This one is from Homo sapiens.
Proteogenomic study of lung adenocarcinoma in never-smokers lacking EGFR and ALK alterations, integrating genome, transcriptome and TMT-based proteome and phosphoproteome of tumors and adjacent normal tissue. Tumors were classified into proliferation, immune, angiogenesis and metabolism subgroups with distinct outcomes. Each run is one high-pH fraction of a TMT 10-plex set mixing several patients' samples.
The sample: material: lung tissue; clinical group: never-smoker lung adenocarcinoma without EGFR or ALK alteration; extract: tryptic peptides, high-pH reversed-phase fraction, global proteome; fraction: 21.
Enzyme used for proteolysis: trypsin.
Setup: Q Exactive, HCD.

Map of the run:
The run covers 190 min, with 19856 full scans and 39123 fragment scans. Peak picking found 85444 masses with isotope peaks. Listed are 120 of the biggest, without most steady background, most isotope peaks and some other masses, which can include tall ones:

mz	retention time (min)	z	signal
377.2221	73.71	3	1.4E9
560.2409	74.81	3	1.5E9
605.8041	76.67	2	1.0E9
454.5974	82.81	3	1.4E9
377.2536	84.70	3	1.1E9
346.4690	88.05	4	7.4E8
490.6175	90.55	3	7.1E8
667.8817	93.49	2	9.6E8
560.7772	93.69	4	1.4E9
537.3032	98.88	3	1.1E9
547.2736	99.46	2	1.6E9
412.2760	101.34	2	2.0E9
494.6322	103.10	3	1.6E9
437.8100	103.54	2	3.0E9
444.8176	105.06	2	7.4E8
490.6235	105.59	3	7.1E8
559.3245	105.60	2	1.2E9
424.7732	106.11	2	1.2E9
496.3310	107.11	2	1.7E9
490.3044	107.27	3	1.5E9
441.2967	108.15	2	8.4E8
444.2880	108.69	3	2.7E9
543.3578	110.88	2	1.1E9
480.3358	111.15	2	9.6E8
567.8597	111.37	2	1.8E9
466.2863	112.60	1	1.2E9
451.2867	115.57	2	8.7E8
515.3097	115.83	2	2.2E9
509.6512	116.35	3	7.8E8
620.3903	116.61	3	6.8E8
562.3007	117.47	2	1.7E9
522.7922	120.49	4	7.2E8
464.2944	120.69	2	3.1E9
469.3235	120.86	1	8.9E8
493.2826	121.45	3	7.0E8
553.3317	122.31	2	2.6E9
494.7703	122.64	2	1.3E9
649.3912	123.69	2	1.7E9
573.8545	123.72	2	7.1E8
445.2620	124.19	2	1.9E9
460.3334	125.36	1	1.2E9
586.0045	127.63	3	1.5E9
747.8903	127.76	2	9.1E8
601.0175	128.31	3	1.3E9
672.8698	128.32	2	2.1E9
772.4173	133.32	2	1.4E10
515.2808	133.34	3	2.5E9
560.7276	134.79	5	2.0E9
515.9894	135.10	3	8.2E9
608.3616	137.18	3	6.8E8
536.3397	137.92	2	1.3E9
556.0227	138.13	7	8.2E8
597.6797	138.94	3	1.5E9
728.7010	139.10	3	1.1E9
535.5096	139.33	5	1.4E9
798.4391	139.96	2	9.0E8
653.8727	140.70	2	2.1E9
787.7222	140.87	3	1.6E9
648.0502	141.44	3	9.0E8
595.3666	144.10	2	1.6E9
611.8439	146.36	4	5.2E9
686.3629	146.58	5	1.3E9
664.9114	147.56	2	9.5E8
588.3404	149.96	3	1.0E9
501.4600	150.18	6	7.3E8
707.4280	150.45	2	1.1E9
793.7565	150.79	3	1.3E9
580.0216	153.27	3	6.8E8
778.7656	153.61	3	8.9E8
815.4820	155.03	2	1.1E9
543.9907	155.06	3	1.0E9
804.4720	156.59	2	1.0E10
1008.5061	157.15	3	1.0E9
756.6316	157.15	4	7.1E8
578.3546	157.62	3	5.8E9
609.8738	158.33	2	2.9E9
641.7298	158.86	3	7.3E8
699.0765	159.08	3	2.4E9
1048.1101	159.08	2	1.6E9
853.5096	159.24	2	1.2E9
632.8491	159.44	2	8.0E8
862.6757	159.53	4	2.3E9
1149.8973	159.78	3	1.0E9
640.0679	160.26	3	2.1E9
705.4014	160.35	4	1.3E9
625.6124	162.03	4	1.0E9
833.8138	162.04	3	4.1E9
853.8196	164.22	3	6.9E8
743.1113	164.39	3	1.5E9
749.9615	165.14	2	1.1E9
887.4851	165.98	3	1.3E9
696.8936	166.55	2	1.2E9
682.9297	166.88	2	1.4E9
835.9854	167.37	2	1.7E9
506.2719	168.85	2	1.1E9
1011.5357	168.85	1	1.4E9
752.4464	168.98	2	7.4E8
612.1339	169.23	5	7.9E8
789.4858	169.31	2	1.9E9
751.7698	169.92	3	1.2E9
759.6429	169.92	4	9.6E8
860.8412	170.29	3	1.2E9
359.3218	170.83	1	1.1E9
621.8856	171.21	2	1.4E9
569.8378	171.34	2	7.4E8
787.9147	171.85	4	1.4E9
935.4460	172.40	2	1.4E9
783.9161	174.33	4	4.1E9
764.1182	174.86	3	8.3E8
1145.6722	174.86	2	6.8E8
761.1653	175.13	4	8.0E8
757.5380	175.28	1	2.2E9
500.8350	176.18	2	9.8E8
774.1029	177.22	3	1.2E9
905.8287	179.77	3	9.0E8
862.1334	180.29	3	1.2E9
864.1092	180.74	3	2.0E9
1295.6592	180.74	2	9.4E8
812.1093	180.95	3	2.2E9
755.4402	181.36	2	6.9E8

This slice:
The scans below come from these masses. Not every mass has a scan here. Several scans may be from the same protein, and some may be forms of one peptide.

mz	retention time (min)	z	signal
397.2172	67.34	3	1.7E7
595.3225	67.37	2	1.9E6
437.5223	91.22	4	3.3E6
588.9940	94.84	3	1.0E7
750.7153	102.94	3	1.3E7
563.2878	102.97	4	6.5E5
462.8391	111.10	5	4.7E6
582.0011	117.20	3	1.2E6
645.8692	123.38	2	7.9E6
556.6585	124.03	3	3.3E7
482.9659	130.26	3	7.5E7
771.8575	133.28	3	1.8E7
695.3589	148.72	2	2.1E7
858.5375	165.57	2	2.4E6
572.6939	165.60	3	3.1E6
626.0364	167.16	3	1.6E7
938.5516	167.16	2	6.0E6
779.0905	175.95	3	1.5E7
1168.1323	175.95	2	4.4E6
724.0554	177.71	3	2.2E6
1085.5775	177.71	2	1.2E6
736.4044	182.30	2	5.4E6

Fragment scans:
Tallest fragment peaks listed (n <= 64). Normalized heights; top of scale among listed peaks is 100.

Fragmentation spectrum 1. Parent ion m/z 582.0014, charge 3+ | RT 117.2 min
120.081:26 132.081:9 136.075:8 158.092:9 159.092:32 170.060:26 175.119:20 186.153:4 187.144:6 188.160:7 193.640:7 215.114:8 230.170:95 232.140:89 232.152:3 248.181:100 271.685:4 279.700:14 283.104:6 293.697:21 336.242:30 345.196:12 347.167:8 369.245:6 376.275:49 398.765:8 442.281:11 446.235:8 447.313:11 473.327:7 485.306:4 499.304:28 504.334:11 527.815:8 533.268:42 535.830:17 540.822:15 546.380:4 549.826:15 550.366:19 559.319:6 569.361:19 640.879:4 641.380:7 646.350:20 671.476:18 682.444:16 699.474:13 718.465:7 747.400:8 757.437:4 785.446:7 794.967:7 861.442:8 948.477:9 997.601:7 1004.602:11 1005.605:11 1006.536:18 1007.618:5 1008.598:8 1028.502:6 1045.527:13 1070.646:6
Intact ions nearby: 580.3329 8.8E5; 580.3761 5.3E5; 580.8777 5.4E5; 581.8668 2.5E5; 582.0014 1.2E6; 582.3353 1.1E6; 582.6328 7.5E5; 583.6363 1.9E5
Fragment assignments: 158.092: y1-NH3; 175.119: y1; 193.640: b1++; 215.114: y2-NH3; 230.170: intact tag; 232.140: y2; 293.697: b3++; 347.167: y3; 398.765: b5++; 442.281: b6++; 446.235: y4; 499.304: b7++; 533.268: y5; 540.822: b8-H2O++; 549.826: b8++; 569.361: b3-NH3; 640.879: b10-H2O++; 646.350: y6; 671.476: a4; 682.444: b4-NH3; 699.474: b4; 747.400: y7; 785.446: b13++; 861.442: y8; 948.477: y9; 997.601: b7; 1028.502: y10-NH3; 1045.527: y10
Top hit: (+229.16)-RVTIPSNTISVN(+0.98)GR
Confidence: 0.99

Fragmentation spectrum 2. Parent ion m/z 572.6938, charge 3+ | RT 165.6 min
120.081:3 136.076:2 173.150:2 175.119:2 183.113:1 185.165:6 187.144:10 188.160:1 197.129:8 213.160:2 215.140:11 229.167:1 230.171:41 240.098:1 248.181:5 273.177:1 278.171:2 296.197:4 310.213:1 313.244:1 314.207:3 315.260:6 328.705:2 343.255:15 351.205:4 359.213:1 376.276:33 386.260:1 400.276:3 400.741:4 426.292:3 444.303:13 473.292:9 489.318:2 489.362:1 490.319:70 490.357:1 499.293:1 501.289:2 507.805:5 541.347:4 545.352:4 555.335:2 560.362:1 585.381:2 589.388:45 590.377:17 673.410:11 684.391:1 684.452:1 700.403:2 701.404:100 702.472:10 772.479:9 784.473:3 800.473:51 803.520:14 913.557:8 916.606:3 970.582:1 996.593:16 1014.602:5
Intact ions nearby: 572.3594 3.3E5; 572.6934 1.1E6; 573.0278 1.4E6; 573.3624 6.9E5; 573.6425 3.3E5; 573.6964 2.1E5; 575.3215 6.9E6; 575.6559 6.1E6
Fragment assignments: 185.165: int. VL-CO; 187.144: int. LT-CO; 197.129: int. LT-H2O; 213.160: int. VL; 215.140: int. LT; 230.171: intact tag; 296.197: int. VLT-H2O; 314.207: int. VLT; 315.260: a1; 343.255: b1; 376.276: y1; 426.292: b2-H2O; 444.303: b2; 473.292: y2-NH3; 490.319: y2; 545.352: a3; 555.335: b3-H2O; 589.388: y3; 673.410: a4; 701.404: b4; 702.472: y4; 772.479: a5; 800.473: b5; 803.520: y5; 913.557: b6; 916.606: y6; 996.593: b7-H2O; 1014.602: b7
Top hit: (+229.16)-ITEQVLTLVNK(+229.16)
Confidence: 0.99

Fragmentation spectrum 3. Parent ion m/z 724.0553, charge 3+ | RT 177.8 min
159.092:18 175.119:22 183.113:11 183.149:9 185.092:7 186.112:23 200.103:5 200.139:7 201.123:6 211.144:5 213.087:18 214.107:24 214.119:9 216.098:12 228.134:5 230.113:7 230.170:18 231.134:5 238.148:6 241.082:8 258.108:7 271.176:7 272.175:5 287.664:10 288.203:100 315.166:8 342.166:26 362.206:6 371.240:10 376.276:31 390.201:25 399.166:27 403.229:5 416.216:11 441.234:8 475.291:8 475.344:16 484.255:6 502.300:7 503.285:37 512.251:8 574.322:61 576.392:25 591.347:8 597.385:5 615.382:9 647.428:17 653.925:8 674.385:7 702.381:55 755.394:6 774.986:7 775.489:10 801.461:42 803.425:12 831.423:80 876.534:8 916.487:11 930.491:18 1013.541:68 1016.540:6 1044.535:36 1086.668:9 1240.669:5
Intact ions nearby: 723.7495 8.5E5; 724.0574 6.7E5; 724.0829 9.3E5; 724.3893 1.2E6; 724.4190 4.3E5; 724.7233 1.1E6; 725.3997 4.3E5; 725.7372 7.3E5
Fragment assignments: 159.092: imm. W; 175.119: y1; 183.149: int. IP-CO; 185.092: int. PD-CO; 200.103: int. AQ; 200.139: int. NI-CO; 211.144: int. IP; 213.087: int. PD; 214.119: int. VN; 228.134: int. NI; 230.113: int. QE-CO; 230.170: intact tag; 258.108: int. QE; 271.176: y2-NH3; 288.203: y2; 362.206: a1; 390.201: b1; 399.166: int. PDW; 403.229: y3; 475.291: a2; 502.300: y4; 503.285: b2; 512.251: int. IPDW; 574.322: b3; 615.382: y5; 674.385: a4; 702.381: b4; 801.461: y6; 803.425: a5; 831.423: b5; 916.487: y7; 930.491: b6; 1013.541: y8; 1016.540: a7; 1044.535: b7; 1240.669: y10
Top hit: (+229.16)-C(+57.02)LAQEVNIPDWIVDLR
Confidence: 0.99

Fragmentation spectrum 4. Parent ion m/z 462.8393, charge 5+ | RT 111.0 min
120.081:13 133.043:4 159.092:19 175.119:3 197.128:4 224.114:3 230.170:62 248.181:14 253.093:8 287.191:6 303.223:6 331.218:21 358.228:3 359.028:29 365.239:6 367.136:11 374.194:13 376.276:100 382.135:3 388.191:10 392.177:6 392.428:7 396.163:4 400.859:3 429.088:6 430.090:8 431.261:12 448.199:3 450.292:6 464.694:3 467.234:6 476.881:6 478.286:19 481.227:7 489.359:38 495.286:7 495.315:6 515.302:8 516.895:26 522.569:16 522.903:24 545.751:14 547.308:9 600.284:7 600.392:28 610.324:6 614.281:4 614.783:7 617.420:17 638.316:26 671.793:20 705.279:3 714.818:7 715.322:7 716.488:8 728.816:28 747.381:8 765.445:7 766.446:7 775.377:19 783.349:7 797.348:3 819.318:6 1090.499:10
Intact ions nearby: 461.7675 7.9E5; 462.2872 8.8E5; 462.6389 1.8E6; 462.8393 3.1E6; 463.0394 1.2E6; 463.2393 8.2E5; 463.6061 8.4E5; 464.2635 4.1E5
Fragment assignments: 120.081: imm. F; 133.043: imm. C(cam); 159.092: imm. W; 230.170: intact tag; 253.093: int. HD; 303.223: a1; 331.218: b1; 367.136: int. HDN; 376.276: y1; 382.135: int. EHD; 388.191: b4++; 448.199: b8+++; 450.292: a2; 478.286: b2; 481.227: b5++; 489.359: y2; 545.751: b6++; 600.392: y3-NH3; 610.324: a3; 614.281: b7++; 614.783: b7++ isotope; 617.420: y3; 638.316: b3; 671.793: b8++; 716.488: y4; 728.816: b9++; 747.381: a4; 775.377: b4; 797.348: b10++; 1090.499: b6
Top hit: (+229.16)-TFC(+57.02)HWEHDNHVQLK(+229.16) at M+1
Confidence: 0.99

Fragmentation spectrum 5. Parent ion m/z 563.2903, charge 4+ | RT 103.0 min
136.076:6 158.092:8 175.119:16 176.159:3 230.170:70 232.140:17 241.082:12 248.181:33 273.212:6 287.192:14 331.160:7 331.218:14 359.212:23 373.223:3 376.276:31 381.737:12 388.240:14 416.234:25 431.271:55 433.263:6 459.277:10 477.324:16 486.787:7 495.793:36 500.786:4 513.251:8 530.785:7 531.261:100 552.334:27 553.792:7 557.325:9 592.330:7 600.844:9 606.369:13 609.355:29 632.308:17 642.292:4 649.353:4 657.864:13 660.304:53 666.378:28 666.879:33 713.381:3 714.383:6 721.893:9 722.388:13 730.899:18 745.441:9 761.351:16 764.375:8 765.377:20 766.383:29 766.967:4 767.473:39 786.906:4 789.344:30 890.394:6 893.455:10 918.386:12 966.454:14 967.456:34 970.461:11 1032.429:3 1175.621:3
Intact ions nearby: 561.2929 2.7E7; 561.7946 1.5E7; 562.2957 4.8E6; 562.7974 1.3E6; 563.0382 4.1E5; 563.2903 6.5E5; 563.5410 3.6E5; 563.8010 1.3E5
Fragment assignments: 230.170: intact tag; 287.192: b1; 373.223: y4-NH3++; 376.276: y1; 381.737: y4++; 388.240: a2; 416.234: b2; 431.271: y5++; 477.324: y2; 486.787: y6-H2O++; 495.793: y6++; 513.251: b3-H2O; 531.261: b3; 552.334: y7++; 600.844: y8-NH3++; 606.369: y3; 609.355: y8++; 632.308: a4; 642.292: b4-H2O; 657.864: y9-NH3++; 660.304: b4; 666.378: y9++; 666.879: y9++ isotope; 721.893: y10-H2O++; 722.388: y10-NH3++; 730.899: y10++; 745.441: y4-NH3; 761.351: a5; 786.906: y11-NH3++; 789.344: b5; 890.394: a6; 918.386: b6; 1032.429: b7
Top hit: (+229.16)-GEDEEENNLEVRETK(+229.16) at M+1
Confidence: 0.99

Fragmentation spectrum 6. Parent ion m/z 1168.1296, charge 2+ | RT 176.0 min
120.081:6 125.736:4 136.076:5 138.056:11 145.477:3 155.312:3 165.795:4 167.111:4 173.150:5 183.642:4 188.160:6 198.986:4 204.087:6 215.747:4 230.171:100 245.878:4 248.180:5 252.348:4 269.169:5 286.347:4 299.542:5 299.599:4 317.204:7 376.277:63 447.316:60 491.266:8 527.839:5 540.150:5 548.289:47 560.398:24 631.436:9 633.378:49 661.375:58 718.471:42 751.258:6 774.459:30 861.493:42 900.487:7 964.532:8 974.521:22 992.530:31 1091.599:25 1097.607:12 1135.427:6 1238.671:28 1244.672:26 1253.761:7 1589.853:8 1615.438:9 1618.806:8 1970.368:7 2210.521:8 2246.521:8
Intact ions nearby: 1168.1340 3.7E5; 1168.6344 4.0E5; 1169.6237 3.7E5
Fragment assignments: 120.081: imm. F; 136.076: imm. Y; 230.171: intact tag; 317.204: b1; 376.277: y1; 447.316: y2; 491.266: b3; 548.289: b4; 560.398: y3; 631.436: y4; 633.378: a5; 661.375: b5; 718.471: y5; 774.459: b6; 861.493: b7; 964.532: a8; 974.521: b8-H2O; 992.530: b8; 1091.599: b9; 1097.607: y8; 1238.671: b10; 1244.672: y9
Top hit: (+229.16)-SSSGILSMVFYTDSAIAK(+229.16)
Confidence: 0.99

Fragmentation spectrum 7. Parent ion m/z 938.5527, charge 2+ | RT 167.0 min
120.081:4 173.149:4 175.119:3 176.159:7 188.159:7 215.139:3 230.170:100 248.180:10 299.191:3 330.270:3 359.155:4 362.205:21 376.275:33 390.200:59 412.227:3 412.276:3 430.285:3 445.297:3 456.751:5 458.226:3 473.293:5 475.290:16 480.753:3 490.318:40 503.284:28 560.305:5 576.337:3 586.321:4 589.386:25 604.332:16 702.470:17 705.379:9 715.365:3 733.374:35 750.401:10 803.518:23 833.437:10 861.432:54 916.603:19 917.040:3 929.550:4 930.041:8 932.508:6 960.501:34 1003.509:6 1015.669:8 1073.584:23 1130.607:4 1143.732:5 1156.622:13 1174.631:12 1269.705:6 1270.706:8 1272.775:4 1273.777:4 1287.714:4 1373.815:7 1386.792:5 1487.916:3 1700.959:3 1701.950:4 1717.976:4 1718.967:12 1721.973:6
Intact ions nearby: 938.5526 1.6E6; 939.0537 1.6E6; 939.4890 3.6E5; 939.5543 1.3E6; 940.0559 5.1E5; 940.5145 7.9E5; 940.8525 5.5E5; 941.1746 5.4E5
Compared with scan 2, the neutral mass is about 160.03 Da heavier. The peaks in common include scan 2's y1, y2, y3, y4, y5 and y6. Moved by the same mass: that scan's b1 to 503.284 (b2 here), b2 to 604.332 (b3 here), b4 to 861.432 (b5 here), b5 to 960.501 (b6 here), b6 to 1073.584 (b7 here).
Fragment assignments: 215.139: int. IT; 230.170: intact tag; 359.155: int. TEQ; 362.205: a1; 376.275: y1; 390.200: b1; 458.226: int. TEQV; 473.293: y2-NH3; 475.290: a2; 490.318: y2; 503.284: b2; 576.337: a3; 586.321: b3-H2O; 589.386: y3; 604.332: b3; 702.470: y4; 705.379: a4; 715.365: b4-H2O; 733.374: b4; 803.518: y5; 833.437: a5; 861.432: b5; 916.603: y6; 929.550: prec-H2O++; 930.041: prec-NH3++; 932.508: a6; 960.501: b6; 1015.669: y7; 1073.584: b7; 1143.732: y8; 1156.622: b8-H2O; 1174.631: b8; 1269.705: b9-H2O; 1270.706: b9-H2O isotope; 1272.775: y9; 1273.777: y9 isotope; 1287.714: b9; 1373.815: y10; 1386.792: b10
Top hit: (+229.16)-C(+57.02)ITEQVLTLVNK(+229.16)
Confidence: 0.99

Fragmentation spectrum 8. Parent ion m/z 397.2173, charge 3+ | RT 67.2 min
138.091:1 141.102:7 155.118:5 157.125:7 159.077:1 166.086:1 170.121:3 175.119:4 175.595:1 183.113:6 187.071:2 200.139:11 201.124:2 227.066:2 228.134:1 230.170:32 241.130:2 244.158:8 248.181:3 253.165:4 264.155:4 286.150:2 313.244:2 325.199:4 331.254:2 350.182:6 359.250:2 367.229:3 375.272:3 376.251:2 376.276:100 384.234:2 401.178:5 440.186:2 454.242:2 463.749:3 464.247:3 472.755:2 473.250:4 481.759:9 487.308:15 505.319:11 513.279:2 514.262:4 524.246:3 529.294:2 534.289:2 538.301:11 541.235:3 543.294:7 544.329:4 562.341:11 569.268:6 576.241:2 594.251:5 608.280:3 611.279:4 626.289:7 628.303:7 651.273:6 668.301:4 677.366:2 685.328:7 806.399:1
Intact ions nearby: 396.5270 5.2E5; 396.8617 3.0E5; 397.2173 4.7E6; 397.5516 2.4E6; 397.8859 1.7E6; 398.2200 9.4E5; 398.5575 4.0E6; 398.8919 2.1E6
Fragment assignments: 159.077: int. GE-CO; 187.071: int. GE; 200.139: a2; 228.134: b2; 230.170: intact tag; 244.158: y2-H2O++; 253.165: y2++; 286.150: int. RE; 359.250: y1-NH3; 376.276: y1; 384.234: b3; 401.178: int. RED; 472.755: y6-H2O++; 473.250: y6-NH3++; 481.759: y6++; 487.308: y2-H2O; 505.319: y2; 513.279: b4; 514.262: int. LRED; 529.294: y7-H2O++; 538.301: y7++; 544.329: y3-H2O; 562.341: y3; 611.279: b5-NH3; 628.303: b5; 668.301: b6-NH3; 677.366: y4; 685.328: b6
Top hit: NLREDGEK(+229.16)
Confidence: 0.99

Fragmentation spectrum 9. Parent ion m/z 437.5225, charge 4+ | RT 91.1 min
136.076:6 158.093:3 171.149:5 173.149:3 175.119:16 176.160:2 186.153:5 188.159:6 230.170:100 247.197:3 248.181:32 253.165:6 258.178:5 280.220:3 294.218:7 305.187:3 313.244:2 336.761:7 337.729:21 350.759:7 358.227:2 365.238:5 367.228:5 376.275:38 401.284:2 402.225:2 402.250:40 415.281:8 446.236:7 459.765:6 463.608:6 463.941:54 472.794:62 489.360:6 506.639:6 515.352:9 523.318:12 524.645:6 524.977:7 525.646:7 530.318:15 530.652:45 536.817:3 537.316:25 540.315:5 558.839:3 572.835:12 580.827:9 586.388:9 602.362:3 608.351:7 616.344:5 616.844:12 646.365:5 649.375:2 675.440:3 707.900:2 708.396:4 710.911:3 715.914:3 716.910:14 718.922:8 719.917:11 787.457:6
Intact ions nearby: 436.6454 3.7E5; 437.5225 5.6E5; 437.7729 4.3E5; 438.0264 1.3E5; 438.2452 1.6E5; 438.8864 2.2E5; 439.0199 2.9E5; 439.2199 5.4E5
Fragment assignments: 230.170: intact tag; 258.178: y2-NH3++; 294.218: b1++; 337.729: y4++; 350.759: b2++; 376.275: y1; 402.250: y5++; 415.281: b3++; 459.765: y6++; 472.794: b4++; 515.352: y2-NH3; 537.316: b5++; 572.835: b6++; 580.827: y8++; 586.388: y3-NH3; 608.351: b7++
Top hit: (+229.16)-K(+229.16)LEDEAARK(+229.16)
Confidence: 0.99

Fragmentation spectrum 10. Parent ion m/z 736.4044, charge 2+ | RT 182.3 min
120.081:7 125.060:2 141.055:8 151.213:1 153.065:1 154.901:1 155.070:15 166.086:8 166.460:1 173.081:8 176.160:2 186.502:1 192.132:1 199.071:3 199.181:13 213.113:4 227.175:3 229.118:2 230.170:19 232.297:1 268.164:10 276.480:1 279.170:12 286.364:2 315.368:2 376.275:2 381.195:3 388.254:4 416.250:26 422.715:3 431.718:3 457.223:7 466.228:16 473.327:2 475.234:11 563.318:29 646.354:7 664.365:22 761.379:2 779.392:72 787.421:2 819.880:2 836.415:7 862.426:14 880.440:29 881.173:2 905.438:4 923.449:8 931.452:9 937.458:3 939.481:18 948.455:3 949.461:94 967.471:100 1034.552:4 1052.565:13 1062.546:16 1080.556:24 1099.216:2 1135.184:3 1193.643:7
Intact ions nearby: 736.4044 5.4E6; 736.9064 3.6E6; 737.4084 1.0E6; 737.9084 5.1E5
Fragment assignments: 120.081: imm. F; 166.086: y1; 199.181: int. II-CO; 227.175: int. II; 230.170: intact tag; 279.170: y2; 388.254: a1; 416.250: b1; 563.318: b2; 646.354: b3-H2O; 664.365: b3; 761.379: b4-H2O; 779.392: b4; 862.426: b5-H2O; 880.440: b5; 939.481: a6; 949.461: b6-H2O; 967.471: b6; 1052.565: a7; 1062.546: b7-H2O; 1080.556: b7; 1193.643: b8
Top hit: (+229.16)-WFTDTSIILF
Confidence: 0.99

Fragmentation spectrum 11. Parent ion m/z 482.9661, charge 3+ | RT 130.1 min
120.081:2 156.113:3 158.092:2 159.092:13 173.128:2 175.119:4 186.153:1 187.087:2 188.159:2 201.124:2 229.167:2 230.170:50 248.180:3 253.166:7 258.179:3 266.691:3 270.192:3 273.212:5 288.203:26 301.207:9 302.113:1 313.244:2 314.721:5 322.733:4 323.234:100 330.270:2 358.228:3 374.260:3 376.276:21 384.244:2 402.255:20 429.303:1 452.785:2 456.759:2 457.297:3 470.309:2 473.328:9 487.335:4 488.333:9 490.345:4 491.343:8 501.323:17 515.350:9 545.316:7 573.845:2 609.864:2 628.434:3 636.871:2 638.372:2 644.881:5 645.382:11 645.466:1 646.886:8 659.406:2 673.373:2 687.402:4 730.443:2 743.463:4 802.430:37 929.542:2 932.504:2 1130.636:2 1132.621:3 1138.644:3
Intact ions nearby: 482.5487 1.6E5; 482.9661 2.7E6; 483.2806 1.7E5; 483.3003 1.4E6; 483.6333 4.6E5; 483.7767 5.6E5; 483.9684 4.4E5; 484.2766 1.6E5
Fragment assignments: 159.092: imm. W; 173.128: int. TV-CO; 201.124: int. TV; 230.170: intact tag; 258.179: y2-NH3++; 266.691: y2++; 270.192: int. LR; 273.212: a1; 301.207: b1; 302.113: int. WD; 314.721: y3-NH3++; 323.234: y3++; 374.260: a2; 376.276: y1; 384.244: b2-H2O; 402.255: b2; 473.328: a3; 501.323: b3; 515.350: y2-NH3; 573.845: y7++; 628.434: y3-NH3; 645.466: y3; 659.406: a4; 687.402: b4; 743.463: y4-NH3; 802.430: b5; 929.542: y5-NH3
Top hit: (+229.16)-ATVWDLRK(+229.16)
Confidence: 0.99

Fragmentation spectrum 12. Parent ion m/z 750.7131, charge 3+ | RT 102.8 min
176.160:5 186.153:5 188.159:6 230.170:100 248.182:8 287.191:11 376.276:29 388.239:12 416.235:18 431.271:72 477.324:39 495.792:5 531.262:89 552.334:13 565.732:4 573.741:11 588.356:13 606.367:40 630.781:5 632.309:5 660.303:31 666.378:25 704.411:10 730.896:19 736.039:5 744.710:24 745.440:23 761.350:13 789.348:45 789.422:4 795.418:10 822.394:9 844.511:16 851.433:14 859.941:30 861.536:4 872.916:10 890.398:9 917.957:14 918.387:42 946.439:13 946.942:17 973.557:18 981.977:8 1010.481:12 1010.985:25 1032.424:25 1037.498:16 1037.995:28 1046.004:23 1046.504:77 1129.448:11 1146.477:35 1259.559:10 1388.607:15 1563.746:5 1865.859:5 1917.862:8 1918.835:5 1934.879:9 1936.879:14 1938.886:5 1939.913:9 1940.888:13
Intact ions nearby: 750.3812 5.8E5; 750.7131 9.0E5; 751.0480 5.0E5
Fragment assignments: 230.170: intact tag; 287.191: b1; 376.276: y1; 388.239: a2; 416.235: b2; 431.271: y5++; 477.324: y2; 495.792: y6++; 531.262: b3; 552.334: y7++; 588.356: y3-H2O; 606.367: y3; 632.309: a4; 660.303: b4; 666.378: y9++; 730.896: y10++; 744.710: prec-NH3+++; 745.440: y4-NH3; 761.350: a5; 789.348: b5; 795.418: y11++; 822.394: b12++; 844.511: y5-NH3; 851.433: y12-NH3++; 859.941: y12++; 861.536: y5; 890.398: a6; 918.387: b6; 973.557: y6-NH3; 981.977: y14++; 1032.424: b7; 1129.448: b8-NH3; 1146.477: b8; 1259.559: b9; 1388.607: b10
Top hit: (+229.16)-GEDEEENNLEVRETK(+229.16) at M+1
Confidence: 0.99

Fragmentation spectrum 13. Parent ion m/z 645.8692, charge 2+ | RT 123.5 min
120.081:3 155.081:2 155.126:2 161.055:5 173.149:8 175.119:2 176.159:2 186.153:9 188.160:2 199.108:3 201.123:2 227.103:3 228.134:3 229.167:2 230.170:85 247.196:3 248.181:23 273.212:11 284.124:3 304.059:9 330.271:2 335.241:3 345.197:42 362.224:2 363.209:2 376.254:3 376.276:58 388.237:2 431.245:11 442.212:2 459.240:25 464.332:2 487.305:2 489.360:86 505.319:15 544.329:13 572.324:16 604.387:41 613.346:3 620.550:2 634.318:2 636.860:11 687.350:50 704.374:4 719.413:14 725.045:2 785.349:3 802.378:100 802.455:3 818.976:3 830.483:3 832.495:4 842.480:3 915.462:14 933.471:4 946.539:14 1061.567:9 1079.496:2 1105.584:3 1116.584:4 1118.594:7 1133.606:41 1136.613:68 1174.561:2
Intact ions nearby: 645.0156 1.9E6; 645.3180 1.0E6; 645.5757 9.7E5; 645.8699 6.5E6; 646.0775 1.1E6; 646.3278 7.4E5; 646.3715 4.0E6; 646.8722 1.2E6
Fragment assignments: 228.134: int. NL; 230.170: intact tag; 345.197: b1; 376.276: y1; 431.245: a2; 442.212: b2-NH3; 459.240: b2; 489.360: y2; 544.329: a3; 572.324: b3; 604.387: y3; 636.860: prec-H2O++; 687.350: b4; 719.413: y4; 785.349: b5-NH3; 802.378: b5; 832.495: y5; 915.462: b6; 946.539: y6
Top hit: (+229.16)-DNLDDIK(+229.16)
Confidence: 0.99

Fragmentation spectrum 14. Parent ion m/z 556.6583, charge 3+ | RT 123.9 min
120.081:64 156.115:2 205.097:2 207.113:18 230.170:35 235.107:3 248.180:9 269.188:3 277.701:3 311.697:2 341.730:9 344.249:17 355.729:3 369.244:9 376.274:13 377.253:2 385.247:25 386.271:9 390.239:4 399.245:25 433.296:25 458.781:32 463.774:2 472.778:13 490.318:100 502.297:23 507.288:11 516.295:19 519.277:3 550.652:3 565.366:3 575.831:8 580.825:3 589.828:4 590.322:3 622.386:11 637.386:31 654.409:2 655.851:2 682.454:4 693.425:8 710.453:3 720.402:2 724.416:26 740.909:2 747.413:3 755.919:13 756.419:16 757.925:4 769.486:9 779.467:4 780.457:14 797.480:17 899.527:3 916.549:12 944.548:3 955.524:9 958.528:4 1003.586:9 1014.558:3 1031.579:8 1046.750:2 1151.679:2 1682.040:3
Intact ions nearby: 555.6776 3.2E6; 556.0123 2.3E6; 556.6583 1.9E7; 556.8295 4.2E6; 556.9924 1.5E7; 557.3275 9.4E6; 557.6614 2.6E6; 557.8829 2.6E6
Fragment assignments: 120.081: imm. F; 205.097: int. FG; 207.113: int. SF-CO; 230.170: intact tag; 235.107: int. SF; 311.697: b4-NH3++; 355.729: b5++; 376.274: y1; 386.271: b1; 390.239: b6-H2O++; 399.245: b6++; 433.296: y2; 463.774: b7-H2O++; 472.778: b7++; 490.318: y3; 507.288: b8-H2O++; 516.295: b8++; 550.652: prec-H2O+++; 565.366: b3-NH3; 580.825: b9-H2O++; 589.828: b9++; 622.386: b4-NH3; 637.386: y4; 682.454: a5; 693.425: b5-NH3; 710.453: b5; 724.416: y5; 769.486: a6; 779.467: b6-H2O; 780.457: b6-NH3; 797.480: b6; 916.549: a7; 944.548: b7; 1003.586: a8; 1014.558: b8-NH3; 1031.579: b8
Top hit: (+229.16)-RPVGASFSFGGK(+229.16)
Confidence: 0.99

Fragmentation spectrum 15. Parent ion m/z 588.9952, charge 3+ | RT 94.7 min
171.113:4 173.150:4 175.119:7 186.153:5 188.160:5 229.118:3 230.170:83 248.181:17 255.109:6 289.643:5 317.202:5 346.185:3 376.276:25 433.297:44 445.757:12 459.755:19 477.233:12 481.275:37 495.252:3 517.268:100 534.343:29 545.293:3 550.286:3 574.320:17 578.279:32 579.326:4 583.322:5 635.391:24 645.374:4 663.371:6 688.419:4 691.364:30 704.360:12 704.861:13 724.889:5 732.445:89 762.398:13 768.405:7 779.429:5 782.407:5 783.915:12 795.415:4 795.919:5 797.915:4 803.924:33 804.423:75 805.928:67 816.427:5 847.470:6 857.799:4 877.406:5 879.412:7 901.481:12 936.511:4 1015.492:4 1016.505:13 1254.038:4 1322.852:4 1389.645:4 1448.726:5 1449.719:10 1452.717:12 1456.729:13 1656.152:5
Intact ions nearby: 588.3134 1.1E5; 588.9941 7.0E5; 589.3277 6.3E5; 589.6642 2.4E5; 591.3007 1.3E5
Fragment assignments: 230.170: intact tag; 317.202: b1; 376.276: y1; 433.297: y2; 459.755: b6++; 477.233: b2; 517.268: b7++; 534.343: y3; 550.286: a3; 578.279: b3; 583.322: prec-NH3+++; 635.391: y4; 663.371: a4; 691.364: b4; 724.889: y11++; 732.445: y5; 762.398: b5; 847.470: y6; 901.481: b6-NH3; 1016.505: b7-NH3
Top hit: (+229.16)-SC(+57.02)TLARDPTTGK(+229.16)
Confidence: 0.99

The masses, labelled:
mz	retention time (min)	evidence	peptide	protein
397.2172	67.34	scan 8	NLREDGEK(+229.16)	GNAI2 (or a close relative)
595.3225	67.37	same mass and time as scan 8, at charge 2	NLREDGEK(+229.16)	GNAI2 (or a close relative)
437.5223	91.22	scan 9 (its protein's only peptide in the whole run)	(+229.16)-K(+229.16)LEDEAARK(+229.16)	ITSN2 (rests on one peptide)
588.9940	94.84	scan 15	(+229.16)-SC(+57.02)TLARDPTTGK(+229.16)	PUF60
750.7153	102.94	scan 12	(+229.16)-GEDEEENNLEVRETK(+229.16) at M+1	RPN1
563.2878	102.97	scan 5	(+229.16)-GEDEEENNLEVRETK(+229.16) at M+1	RPN1
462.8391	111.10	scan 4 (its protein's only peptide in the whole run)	(+229.16)-TFC(+57.02)HWEHDNHVQLK(+229.16) at M+1	NRP1 (rests on one peptide)
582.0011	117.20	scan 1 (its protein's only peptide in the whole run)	(+229.16)-RVTIPSNTISVN(+0.98)GR	COBLL1 (rests on one peptide)
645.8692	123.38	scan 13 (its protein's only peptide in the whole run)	(+229.16)-DNLDDIK(+229.16)	IFI44L (rests on one peptide)
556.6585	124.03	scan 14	(+229.16)-RPVGASFSFGGK(+229.16)	SEC31A
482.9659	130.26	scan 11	(+229.16)-ATVWDLRK(+229.16)	SEC31A
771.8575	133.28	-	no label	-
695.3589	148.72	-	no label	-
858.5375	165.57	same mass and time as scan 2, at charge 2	(+229.16)-ITEQVLTLVNK(+229.16)	RPN1
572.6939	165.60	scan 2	(+229.16)-ITEQVLTLVNK(+229.16)	RPN1
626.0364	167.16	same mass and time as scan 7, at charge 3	(+229.16)-C(+57.02)ITEQVLTLVNK(+229.16)	RPN1
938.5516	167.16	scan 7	(+229.16)-C(+57.02)ITEQVLTLVNK(+229.16)	RPN1
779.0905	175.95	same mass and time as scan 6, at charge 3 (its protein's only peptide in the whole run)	(+229.16)-SSSGILSMVFYTDSAIAK(+229.16)	NRP1 (rests on one peptide)
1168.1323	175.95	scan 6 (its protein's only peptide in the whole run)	(+229.16)-SSSGILSMVFYTDSAIAK(+229.16)	NRP1 (rests on one peptide)
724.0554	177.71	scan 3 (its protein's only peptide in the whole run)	(+229.16)-C(+57.02)LAQEVNIPDWIVDLR	LAS1L (rests on one peptide)
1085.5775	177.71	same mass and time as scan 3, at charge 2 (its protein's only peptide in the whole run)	(+229.16)-C(+57.02)LAQEVNIPDWIVDLR	LAS1L (rests on one peptide)
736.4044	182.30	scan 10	(+229.16)-WFTDTSIILF	GNAI2 (or a close relative)

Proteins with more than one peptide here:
- Scans 2, 5, 7 and 12: 3 peptides of Dolichyl-diphosphooligosaccharide--protein glycosyltransferase subunit 1 (RPN1, P04843). These scans cover residues 90-104 and 477-488 of its 607 residues.
- Scans 4 and 6: 2 peptides of Neuropilin-1 (NRP1, O14786). These scans cover residues 238-255 and 659-672 of its 923 residues.
- Scans 8 and 10: 2 peptides of Guanine nucleotide-binding protein G(i) subunit alpha-2 (GNAI2, P04899). These scans cover residues 22-29 and 259-268 of its 355 residues. Each could also come from a close relative.
- Scans 11 and 14: 2 peptides of Protein transport protein Sec31A (SEC31A, O94979). These scans cover residues 193-200 and 392-403 of its 1220 residues.